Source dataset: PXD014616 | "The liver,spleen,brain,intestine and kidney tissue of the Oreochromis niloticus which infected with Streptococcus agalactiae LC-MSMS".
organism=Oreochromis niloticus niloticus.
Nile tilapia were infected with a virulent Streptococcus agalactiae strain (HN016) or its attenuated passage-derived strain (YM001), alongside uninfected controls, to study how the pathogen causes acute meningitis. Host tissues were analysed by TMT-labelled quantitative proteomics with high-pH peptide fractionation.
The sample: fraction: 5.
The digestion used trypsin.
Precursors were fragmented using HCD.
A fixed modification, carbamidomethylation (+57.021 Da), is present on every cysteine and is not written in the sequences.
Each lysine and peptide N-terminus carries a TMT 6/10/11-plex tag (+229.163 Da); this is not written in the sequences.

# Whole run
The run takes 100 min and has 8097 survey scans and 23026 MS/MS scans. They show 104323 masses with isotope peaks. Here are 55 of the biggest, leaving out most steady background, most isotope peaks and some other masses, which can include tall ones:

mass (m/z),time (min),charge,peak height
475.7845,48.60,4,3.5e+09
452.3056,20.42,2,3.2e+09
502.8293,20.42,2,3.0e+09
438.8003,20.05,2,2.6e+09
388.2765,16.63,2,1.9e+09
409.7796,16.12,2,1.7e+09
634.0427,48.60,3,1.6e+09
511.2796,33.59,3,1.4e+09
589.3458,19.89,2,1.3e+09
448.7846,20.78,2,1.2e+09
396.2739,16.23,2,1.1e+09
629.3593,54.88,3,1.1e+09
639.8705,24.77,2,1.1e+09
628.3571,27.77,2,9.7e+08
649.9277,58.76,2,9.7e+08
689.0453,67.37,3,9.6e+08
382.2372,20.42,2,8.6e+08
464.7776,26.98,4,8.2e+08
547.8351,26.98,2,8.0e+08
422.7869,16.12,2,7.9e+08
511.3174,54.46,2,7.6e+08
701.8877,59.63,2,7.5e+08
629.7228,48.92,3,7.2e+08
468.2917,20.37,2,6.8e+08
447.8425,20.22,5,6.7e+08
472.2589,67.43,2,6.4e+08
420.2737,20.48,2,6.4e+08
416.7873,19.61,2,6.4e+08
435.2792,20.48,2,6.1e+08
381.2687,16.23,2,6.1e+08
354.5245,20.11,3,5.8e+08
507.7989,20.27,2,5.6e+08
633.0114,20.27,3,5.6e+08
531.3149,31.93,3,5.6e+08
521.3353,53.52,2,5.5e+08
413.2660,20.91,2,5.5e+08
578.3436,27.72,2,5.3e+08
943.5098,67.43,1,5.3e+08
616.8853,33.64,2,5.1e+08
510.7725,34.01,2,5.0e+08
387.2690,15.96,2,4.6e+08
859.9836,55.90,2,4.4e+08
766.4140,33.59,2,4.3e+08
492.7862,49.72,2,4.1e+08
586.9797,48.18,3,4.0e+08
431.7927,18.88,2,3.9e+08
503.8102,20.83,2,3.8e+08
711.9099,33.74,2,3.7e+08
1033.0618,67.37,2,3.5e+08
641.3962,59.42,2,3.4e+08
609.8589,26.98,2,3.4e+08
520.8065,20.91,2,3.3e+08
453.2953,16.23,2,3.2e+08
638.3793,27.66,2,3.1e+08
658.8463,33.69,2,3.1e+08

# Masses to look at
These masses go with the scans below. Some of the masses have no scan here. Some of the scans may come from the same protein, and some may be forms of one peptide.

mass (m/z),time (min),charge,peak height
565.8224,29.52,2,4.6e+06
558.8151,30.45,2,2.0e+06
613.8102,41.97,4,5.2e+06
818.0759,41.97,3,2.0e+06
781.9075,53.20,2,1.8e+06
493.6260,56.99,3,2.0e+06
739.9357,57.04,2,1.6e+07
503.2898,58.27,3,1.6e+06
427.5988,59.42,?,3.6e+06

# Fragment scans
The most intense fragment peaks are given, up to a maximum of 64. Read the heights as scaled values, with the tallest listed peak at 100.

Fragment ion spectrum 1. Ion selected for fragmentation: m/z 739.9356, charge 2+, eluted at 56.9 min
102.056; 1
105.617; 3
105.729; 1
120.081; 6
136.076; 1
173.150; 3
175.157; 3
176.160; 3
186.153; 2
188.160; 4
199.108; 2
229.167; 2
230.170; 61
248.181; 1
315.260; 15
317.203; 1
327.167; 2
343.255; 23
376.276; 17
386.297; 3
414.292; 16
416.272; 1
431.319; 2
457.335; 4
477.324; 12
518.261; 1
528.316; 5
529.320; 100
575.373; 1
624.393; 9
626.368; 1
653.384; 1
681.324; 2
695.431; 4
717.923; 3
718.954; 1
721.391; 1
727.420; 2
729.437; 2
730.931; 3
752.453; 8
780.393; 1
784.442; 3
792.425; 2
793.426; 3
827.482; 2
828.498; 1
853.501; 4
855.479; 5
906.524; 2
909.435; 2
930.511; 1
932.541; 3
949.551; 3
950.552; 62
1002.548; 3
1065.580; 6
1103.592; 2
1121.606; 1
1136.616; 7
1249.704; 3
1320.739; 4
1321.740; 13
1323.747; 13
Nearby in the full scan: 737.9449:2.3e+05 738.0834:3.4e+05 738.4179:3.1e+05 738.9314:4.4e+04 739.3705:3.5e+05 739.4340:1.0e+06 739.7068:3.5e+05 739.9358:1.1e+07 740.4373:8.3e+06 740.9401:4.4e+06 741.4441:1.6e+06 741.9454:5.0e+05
Matched peaks: 529.320 (b(3)+) | 950.552 (y(7)+) | 230.170 (cleaved tag) | 343.255 (b(1)+) | 376.276 (y(1)+) | 414.292 (b(2)+) | 315.260 (a(1)+) | 477.324 (y(2)+) | 624.393 (y(3)+) | 752.453 (y(5)+) | 1136.616 (y(9)+) | 1065.580 (y(8)+) | 120.081 (F immonium) | 855.479 (b(7)+) | 853.501 (y(6)+) | 695.431 (y(4)+) | 386.297 (a(2)+) | 784.442 (b(6)+) | 932.541 (y(7)-H2O+) | 1002.548 (b(8)+) | 730.931 (prec-H2O++) | 727.420 (b(5)+) | 199.108 (internal PT) | 327.167 (internal PTGA) | 1103.592 (b(9)+) | 827.482 (a(7)+) | 626.368 (b(4)+)
Proposed peptide: LADPTGAFTK - 0.99

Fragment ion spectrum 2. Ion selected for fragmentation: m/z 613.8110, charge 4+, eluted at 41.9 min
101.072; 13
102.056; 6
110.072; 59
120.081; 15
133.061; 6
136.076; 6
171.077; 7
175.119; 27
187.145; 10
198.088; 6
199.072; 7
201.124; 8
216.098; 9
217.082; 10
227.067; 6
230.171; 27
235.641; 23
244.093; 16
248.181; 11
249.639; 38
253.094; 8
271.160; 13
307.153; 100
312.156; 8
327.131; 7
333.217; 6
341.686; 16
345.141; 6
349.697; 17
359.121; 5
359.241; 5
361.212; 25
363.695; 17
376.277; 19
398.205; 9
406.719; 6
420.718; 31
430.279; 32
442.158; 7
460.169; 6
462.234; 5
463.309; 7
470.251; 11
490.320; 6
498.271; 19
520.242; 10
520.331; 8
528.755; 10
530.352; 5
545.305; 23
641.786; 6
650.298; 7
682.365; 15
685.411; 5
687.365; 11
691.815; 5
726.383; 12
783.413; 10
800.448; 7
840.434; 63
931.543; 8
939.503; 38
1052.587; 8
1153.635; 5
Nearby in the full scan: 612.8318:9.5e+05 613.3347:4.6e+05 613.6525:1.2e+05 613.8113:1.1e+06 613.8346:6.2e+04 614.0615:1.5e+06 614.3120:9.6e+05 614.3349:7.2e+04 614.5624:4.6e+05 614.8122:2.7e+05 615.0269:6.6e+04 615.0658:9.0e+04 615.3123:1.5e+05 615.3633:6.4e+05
Matched peaks: 307.153 (b(3)++) | 840.434 (b(5)+) | 110.072 (H immonium) | 249.639 (b(2)++) | 939.503 (y(9)+) | 430.279 (y(4)+) | 420.718 (b(5)++) | 175.119 (y(1)+) | 230.171 (cleaved tag) | 361.212 (b(1)+) | 545.305 (y(5)+) | 498.271 (b(2)+) | 363.695 (b(4)++) | 341.686 (y(6)++) | 244.093 (internal DQ) | 682.365 (y(6)+) | 101.072 (Q immonium) | 726.383 (b(4)+) | 470.251 (y(9)++) | 528.755 (b(7)++) | 783.413 (y(7)+) | 520.242 (b(7)-NH3++) | 217.082 (internal TD) | 216.098 (internal NT) | 1052.587 (y(10)+) | 253.094 (internal HD) | 327.131 (internal TDQ-H2O) | 199.072 (internal TD-H2O) | 650.298 (b(9)++) | 333.217 (a(1)+) | 460.169 (internal TDQD) | 345.141 (internal TDQ) | 198.088 (internal NT-H2O) | 641.786 (b(9)-NH3++) | 1153.635 (y(11)+) | 691.815 (b(10)-H2O++) | 462.234 (b(6)-H2O++) | 359.121 (internal DQD) | 359.241 (y(3)+)
Proposed peptide: MHDLNTDQDTIVGTHDAAIR - 0.99

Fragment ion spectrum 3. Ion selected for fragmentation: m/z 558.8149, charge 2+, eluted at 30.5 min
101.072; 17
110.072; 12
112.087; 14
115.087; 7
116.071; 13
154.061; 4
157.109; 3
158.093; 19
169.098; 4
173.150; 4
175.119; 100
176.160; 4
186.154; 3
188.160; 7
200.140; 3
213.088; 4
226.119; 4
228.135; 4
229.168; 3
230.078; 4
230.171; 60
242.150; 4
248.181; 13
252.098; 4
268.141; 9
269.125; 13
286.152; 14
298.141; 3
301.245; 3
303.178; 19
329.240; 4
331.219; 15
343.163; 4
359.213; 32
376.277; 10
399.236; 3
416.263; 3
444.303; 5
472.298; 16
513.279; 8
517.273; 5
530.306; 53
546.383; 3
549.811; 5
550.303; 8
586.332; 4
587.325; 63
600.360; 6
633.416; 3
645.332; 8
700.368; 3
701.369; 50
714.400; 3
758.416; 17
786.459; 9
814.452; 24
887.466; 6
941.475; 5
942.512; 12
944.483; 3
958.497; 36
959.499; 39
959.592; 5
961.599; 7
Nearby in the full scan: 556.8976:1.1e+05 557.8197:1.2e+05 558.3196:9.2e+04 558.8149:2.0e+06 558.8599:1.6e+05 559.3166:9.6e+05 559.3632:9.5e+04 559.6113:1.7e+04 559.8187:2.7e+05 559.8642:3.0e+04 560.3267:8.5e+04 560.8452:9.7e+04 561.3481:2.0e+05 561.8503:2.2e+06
Matched peaks: 175.119 (y(1)+) | 587.325 (b(3)+) | 230.171 (cleaved tag) | 530.306 (y(4)+) | 701.369 (b(4)+) | 359.213 (b(1)+) | 814.452 (b(5)+) | 158.093 (y(1)-NH3+) | 303.178 (y(2)+) | 758.416 (y(6)+) | 101.072 (Q immonium) | 472.298 (b(2)+) | 331.219 (a(1)+) | 286.152 (y(2)-NH3+) | 112.087 (R-NH3 immonium) | 942.512 (b(6)+) | 786.459 (a(5)+) | 513.279 (y(4)-NH3+) | 550.303 (prec-NH3++) | 645.332 (y(5)+) | 444.303 (a(2)+) | 549.811 (prec-H2O++) | 242.150 (internal LQ) | 228.135 (internal NL) | 343.163 (internal IDN) | 230.078 (internal DN) | 157.109 (y(1)-H2O+) | 416.263 (y(3)+) | 200.140 (internal NL-CO) | 399.236 (y(3)-NH3+)
Proposed peptide: EIDNLQR - 0.95

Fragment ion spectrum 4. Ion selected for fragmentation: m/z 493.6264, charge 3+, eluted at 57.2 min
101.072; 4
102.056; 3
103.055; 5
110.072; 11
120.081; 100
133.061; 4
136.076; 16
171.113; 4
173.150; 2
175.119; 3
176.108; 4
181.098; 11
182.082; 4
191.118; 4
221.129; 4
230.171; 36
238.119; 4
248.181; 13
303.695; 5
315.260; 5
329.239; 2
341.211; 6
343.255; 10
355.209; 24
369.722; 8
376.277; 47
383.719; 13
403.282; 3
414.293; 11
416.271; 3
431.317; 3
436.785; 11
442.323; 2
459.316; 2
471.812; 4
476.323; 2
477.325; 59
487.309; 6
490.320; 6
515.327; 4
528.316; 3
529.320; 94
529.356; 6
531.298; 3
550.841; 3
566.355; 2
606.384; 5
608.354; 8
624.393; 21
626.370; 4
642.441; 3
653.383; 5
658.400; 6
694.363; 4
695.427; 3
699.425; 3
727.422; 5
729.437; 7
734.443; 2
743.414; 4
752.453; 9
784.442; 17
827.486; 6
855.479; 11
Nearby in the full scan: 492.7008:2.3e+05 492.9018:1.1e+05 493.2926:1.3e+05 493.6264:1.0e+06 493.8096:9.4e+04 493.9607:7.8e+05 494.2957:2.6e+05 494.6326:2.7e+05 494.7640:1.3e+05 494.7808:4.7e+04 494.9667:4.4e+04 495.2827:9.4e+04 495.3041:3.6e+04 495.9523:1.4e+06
The same neutral mass as scan 1, at another charge and at about the same time. Recurring here: that scan's b(5)+, b(6)+, b(7)+, y(1)+, y(2)+, y(3)+, y(4)+ and y(5)+.
Matched peaks: 120.081 (F immonium) | 529.320 (b(3)+) | 477.325 (y(2)+) | 376.277 (y(1)+) | 230.171 (cleaved tag) | 624.393 (y(3)+) | 784.442 (b(6)+) | 414.293 (b(2)+) | 855.479 (b(7)+) | 343.255 (b(1)+) | 752.453 (y(5)+) | 827.486 (a(7)+) | 727.422 (b(5)+) | 303.695 (y(3)-H2O++) | 315.260 (a(1)+) | 606.384 (y(3)-H2O+) | 626.370 (b(4)+) | 695.427 (y(4)+) | 699.425 (a(5)+) | 734.443 (y(5)-H2O+) | 459.316 (y(2)-H2O+)
Proposed peptide: LADPTGAFTK - 0.99

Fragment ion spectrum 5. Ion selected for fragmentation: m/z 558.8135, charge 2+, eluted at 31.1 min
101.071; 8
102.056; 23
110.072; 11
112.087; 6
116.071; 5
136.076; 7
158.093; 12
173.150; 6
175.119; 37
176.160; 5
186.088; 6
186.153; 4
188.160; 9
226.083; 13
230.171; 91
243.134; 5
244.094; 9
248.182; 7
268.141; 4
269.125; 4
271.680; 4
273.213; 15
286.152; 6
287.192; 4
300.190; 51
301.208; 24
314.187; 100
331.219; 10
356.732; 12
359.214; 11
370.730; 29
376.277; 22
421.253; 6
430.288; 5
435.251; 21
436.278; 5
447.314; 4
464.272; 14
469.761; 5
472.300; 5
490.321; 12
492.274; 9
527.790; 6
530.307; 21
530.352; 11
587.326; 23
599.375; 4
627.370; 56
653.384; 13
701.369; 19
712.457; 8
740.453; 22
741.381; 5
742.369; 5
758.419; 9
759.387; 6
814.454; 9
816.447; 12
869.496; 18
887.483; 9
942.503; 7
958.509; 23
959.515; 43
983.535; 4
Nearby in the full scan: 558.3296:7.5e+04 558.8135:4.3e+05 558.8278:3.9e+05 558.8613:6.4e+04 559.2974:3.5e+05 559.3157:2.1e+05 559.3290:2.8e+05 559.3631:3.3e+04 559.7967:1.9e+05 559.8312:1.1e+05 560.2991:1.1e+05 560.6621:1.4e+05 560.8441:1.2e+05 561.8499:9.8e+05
The same precursor as scan 3. Recurring here: that scan's b(1)+, b(2)+, b(3)+, b(4)+, b(5)+, y(1)+, y(4)+ and y(6)+.
Matched peaks: 230.171 (cleaved tag) | 175.119 (y(1)+) | 102.056 (E immonium) | 587.326 (b(3)+) | 530.307 (y(4)+) | 701.369 (b(4)+) | 158.093 (y(1)-NH3+) | 359.214 (b(1)+) | 331.219 (a(1)+) | 758.419 (y(6)+) | 814.454 (b(5)+) | 101.071 (Q immonium) | 286.152 (y(2)-NH3+) | 112.087 (R-NH3 immonium) | 472.300 (b(2)+)
Proposed peptide: EIDNLQR - 0.85; else anything else - 0.15

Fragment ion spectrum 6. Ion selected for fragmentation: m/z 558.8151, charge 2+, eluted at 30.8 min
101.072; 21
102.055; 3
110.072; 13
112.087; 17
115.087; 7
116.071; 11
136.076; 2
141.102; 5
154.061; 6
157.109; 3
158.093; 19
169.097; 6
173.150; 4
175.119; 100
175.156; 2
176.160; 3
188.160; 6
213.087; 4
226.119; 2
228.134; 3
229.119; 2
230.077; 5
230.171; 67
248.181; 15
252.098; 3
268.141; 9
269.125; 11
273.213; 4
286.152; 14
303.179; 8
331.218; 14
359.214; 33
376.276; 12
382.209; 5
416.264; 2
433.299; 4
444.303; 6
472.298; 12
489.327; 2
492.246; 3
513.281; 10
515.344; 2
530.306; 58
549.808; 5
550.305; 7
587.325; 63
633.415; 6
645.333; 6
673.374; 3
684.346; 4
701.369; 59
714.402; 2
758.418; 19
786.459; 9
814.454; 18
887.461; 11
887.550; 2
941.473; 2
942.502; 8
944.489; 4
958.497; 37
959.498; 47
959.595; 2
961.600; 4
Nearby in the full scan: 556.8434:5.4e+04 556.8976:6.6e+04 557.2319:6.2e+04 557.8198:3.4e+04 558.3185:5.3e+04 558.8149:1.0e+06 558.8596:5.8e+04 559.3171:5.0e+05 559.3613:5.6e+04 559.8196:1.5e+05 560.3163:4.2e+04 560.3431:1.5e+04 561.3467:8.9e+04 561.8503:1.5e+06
Same precursor as scan 3 and at about the same time. Shared peaks include that scan's b(4)+, b(5)+, y(1)+, y(2)+, y(3)+, y(4)+, y(5)+ and y(6)+.
Matched peaks: 175.119 (y(1)+) | 230.171 (cleaved tag) | 587.325 (b(3)+) | 701.369 (b(4)+) | 530.306 (y(4)+) | 359.214 (b(1)+) | 101.072 (Q immonium) | 158.093 (y(1)-NH3+) | 758.418 (y(6)+) | 814.454 (b(5)+) | 112.087 (R-NH3 immonium) | 286.152 (y(2)-NH3+) | 331.218 (a(1)+) | 472.298 (b(2)+) | 513.281 (y(4)-NH3+) | 786.459 (a(5)+) | 303.179 (y(2)+) | 550.305 (prec-NH3++) | 444.303 (a(2)+) | 645.333 (y(5)+) | 549.808 (prec-H2O++) | 230.077 (internal DN) | 684.346 (b(4)-NH3+) | 228.134 (internal NL) | 673.374 (a(4)+) | 157.109 (y(1)-H2O+) | 102.055 (E immonium) | 229.119 (internal ID) | 416.264 (y(3)+)
Proposed peptide: EIDNLQR - 0.95

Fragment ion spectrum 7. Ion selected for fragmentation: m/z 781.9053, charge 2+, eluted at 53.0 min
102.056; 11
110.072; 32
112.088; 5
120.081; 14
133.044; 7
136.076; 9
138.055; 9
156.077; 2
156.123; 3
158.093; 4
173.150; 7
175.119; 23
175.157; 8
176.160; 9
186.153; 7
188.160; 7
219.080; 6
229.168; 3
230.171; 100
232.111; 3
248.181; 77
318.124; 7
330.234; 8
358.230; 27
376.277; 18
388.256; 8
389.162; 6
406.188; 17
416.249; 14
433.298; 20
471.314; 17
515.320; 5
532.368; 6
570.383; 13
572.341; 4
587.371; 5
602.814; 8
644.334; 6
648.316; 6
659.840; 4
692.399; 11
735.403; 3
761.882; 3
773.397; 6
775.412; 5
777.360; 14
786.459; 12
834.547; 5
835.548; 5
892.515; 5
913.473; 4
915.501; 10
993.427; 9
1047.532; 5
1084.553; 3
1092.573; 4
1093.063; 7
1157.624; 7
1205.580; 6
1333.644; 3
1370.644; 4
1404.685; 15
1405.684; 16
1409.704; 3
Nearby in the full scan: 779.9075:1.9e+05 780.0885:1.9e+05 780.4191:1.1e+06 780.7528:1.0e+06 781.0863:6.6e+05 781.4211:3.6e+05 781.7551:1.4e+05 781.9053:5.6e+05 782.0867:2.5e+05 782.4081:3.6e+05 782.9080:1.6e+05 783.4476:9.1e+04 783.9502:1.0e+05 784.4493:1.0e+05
Matched peaks: 230.171 (cleaved tag) | 358.230 (b(1)+) | 175.119 (y(1)+) | 471.314 (b(2)+) | 406.188 (y(3)+) | 777.360 (y(6)+) | 570.383 (b(3)+) | 786.459 (b(5)+) | 102.056 (E immonium) | 915.501 (b(6)+) | 993.427 (y(8)+) | 330.234 (a(1)+) | 133.044 (C(cam) immonium) | 1157.624 (b(8)+) | 318.124 (y(2)-NH3+) | 1205.580 (y(10)+) | 773.397 (prec-NH3++) | 648.316 (y(5)+) | 389.162 (y(3)-NH3+) | 112.088 (R-NH3 immonium) | 158.093 (y(1)-NH3+)
Proposed peptide: QLVTDELEACR - 0.99

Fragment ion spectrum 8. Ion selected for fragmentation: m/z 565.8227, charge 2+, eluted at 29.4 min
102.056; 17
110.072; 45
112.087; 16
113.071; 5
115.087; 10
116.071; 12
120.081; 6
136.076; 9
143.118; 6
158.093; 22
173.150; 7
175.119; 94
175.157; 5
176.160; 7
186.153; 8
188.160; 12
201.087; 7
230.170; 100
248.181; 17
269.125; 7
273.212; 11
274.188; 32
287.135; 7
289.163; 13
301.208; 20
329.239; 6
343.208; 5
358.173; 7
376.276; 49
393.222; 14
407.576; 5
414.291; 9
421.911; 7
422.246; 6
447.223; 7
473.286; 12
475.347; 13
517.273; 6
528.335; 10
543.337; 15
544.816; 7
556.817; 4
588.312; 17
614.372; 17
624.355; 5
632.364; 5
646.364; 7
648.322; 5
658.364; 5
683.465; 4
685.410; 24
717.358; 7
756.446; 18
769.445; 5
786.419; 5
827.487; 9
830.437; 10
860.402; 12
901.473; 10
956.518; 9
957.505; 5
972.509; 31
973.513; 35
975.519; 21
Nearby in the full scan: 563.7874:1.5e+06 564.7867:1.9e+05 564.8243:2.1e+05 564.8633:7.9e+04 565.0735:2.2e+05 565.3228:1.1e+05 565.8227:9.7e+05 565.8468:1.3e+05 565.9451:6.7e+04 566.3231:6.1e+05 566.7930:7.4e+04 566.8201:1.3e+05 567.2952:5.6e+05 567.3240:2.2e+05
Matched peaks: 230.170 (cleaved tag) | 175.119 (y(1)+) | 685.410 (b(5)+) | 158.093 (y(1)-NH3+) | 301.208 (b(1)+) | 756.446 (b(6)+) | 588.312 (y(6)+) | 614.372 (b(4)+) | 102.056 (E immonium) | 112.087 (R-NH3 immonium) | 543.337 (b(3)+) | 273.212 (a(1)+) | 830.437 (y(8)+) | 827.487 (b(7)+) | 956.518 (b(8)+) | 414.291 (b(2)+) | 287.135 (y(2)-NH3+) | 358.173 (y(3)-NH3+) | 717.358 (y(7)+) | 517.273 (y(5)+) | 556.817 (prec-H2O++)
Proposed peptide: ALEAAAAER - 0.99

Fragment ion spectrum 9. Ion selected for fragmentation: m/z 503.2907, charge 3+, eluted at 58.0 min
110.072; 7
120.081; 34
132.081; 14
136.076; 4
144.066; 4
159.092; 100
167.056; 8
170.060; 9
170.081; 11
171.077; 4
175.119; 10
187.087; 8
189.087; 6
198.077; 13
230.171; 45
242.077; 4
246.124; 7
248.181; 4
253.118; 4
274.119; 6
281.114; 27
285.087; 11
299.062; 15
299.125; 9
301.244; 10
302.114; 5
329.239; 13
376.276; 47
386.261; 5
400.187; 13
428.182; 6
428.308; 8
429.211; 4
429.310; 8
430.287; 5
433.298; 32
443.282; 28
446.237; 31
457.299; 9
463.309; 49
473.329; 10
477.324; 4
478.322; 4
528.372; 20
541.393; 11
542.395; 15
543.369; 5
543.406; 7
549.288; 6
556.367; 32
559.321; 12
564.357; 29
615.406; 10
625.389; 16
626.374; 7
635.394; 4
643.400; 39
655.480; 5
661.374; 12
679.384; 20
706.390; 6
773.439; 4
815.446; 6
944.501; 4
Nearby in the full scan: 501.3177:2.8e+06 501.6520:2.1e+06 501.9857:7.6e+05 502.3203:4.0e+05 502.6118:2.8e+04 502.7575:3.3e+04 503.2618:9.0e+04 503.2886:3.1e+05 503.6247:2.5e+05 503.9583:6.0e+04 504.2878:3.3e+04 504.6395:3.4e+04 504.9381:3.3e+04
Matched peaks: none
Proposed peptide: none found

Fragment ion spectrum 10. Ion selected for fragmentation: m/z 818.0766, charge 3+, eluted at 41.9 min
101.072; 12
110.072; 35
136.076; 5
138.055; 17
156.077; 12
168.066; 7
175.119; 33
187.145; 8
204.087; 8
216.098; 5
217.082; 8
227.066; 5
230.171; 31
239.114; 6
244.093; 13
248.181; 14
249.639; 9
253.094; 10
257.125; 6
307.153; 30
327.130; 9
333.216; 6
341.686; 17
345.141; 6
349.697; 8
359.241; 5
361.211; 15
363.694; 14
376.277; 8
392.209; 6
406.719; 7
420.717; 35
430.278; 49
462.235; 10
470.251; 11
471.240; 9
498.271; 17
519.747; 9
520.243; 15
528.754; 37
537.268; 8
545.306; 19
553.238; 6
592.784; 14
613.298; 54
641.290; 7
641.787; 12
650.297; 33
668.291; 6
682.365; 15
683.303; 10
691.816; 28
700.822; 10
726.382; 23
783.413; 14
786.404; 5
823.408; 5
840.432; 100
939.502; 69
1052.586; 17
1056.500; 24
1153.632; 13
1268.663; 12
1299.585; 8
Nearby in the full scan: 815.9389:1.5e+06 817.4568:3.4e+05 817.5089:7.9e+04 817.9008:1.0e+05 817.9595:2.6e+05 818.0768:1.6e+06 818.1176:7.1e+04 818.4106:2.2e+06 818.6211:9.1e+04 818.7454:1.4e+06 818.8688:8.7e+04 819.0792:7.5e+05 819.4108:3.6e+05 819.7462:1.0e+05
Same neutral mass as scan 2, at another charge and at about the same time. Recurring here: scan 2's y(5)+, y(6)+, y(6)++, y(7)+, y(9)+, y(9)++, y(10)+ and y(11)+.
Matched peaks: 840.432 (b(5)+) | 939.502 (y(9)+) | 613.298 (b(3)+) | 430.278 (y(4)+) | 528.754 (b(7)++) | 420.717 (b(5)++) | 110.072 (H immonium) | 650.297 (b(9)++) | 175.119 (y(1)+) | 230.171 (cleaved tag) | 307.153 (b(3)++) | 691.816 (b(10)-H2O++) | 1056.500 (b(7)+) | 726.382 (b(4)+) | 545.306 (y(5)+) | 1052.586 (y(10)+) | 498.271 (b(2)+) | 341.686 (y(6)++) | 682.365 (y(6)+) | 361.211 (b(1)+) | 520.243 (b(7)-NH3++) | 363.694 (b(4)++) | 783.413 (y(7)+) | 592.784 (b(8)++) | 1153.632 (y(11)+) | 244.093 (internal DQ) | 641.787 (b(9)-NH3++) | 1268.663 (y(12)+) | 101.072 (Q immonium) | 470.251 (y(9)++) | 462.235 (b(6)-H2O++) | 253.094 (internal HD) | 700.822 (b(10)++) | 327.130 (internal TDQ-H2O) | 519.747 (b(7)-H2O++) | 471.240 (b(6)++) | 249.639 (b(2)++) | 217.082 (internal TD) | 1299.585 (b(9)+) | 641.290 (b(9)-H2O++) | 345.141 (internal TDQ) | 392.209 (y(7)++) | 333.216 (a(1)+) | 239.114 (internal TH) | 359.241 (y(3)+) | 216.098 (internal NT)
Proposed peptide: MHDLNTDQDTIVGTHDAAIR - 0.99

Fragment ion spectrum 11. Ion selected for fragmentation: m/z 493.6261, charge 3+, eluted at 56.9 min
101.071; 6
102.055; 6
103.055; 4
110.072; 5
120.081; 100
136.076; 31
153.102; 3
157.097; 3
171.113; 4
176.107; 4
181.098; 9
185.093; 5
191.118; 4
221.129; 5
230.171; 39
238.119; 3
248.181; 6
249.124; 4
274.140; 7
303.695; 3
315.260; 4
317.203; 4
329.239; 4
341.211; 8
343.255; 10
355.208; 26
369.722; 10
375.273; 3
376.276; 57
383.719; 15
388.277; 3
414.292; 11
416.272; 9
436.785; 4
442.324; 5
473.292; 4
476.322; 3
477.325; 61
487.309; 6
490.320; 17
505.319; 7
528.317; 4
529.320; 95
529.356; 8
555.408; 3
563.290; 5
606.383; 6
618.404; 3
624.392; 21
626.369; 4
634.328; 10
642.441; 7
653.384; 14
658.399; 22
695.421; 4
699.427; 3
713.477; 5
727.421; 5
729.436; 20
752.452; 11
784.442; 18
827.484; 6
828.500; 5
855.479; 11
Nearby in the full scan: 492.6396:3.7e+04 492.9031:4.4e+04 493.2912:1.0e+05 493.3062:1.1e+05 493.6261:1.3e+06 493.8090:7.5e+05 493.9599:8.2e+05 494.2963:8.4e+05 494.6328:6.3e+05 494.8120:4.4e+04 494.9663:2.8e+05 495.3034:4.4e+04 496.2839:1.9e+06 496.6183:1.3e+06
Same neutral mass as scan 1, at another charge and at about the same time. Shared peaks include that scan's b(4)+, b(5)+, b(6)+, b(7)+, y(1)+, y(2)+, y(3)+ and y(5)+.
Matched peaks: 120.081 (F immonium) | 529.320 (b(3)+) | 477.325 (y(2)+) | 376.276 (y(1)+) | 230.171 (cleaved tag) | 624.392 (y(3)+) | 784.442 (b(6)+) | 414.292 (b(2)+) | 752.452 (y(5)+) | 855.479 (b(7)+) | 343.255 (b(1)+) | 827.484 (a(7)+) | 606.383 (y(3)-H2O+) | 221.129 (internal FT-CO) | 727.421 (b(5)+) | 315.260 (a(1)+) | 626.369 (b(4)+) | 249.124 (internal FT) | 699.427 (a(5)+) | 303.695 (y(3)-H2O++)
Proposed peptide: LADPTGAFTK - 0.99

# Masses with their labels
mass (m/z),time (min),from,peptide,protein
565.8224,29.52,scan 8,ALEAAAAER,slmapb
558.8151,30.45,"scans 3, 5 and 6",EIDNLQR,slmapb
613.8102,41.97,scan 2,MHDLNTDQDTIVGTHDAAIR,BUB3
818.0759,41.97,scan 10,MHDLNTDQDTIVGTHDAAIR,BUB3
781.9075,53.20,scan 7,QLVTDELEACR,slmapb
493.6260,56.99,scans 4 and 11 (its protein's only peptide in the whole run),LADPTGAFTK,PRDX5 (rests on one peptide)
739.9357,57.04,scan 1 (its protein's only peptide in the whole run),LADPTGAFTK,PRDX5 (rests on one peptide)
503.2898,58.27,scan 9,unknown,-
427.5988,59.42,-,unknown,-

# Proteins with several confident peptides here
- Scans 3, 5, 6, 7 and 8: 3 peptides of Sarcolemma associated protein b (slmapb, I3KL58). These scans cover residues 101-109, 140-146 and 333-343 of its 380 residues.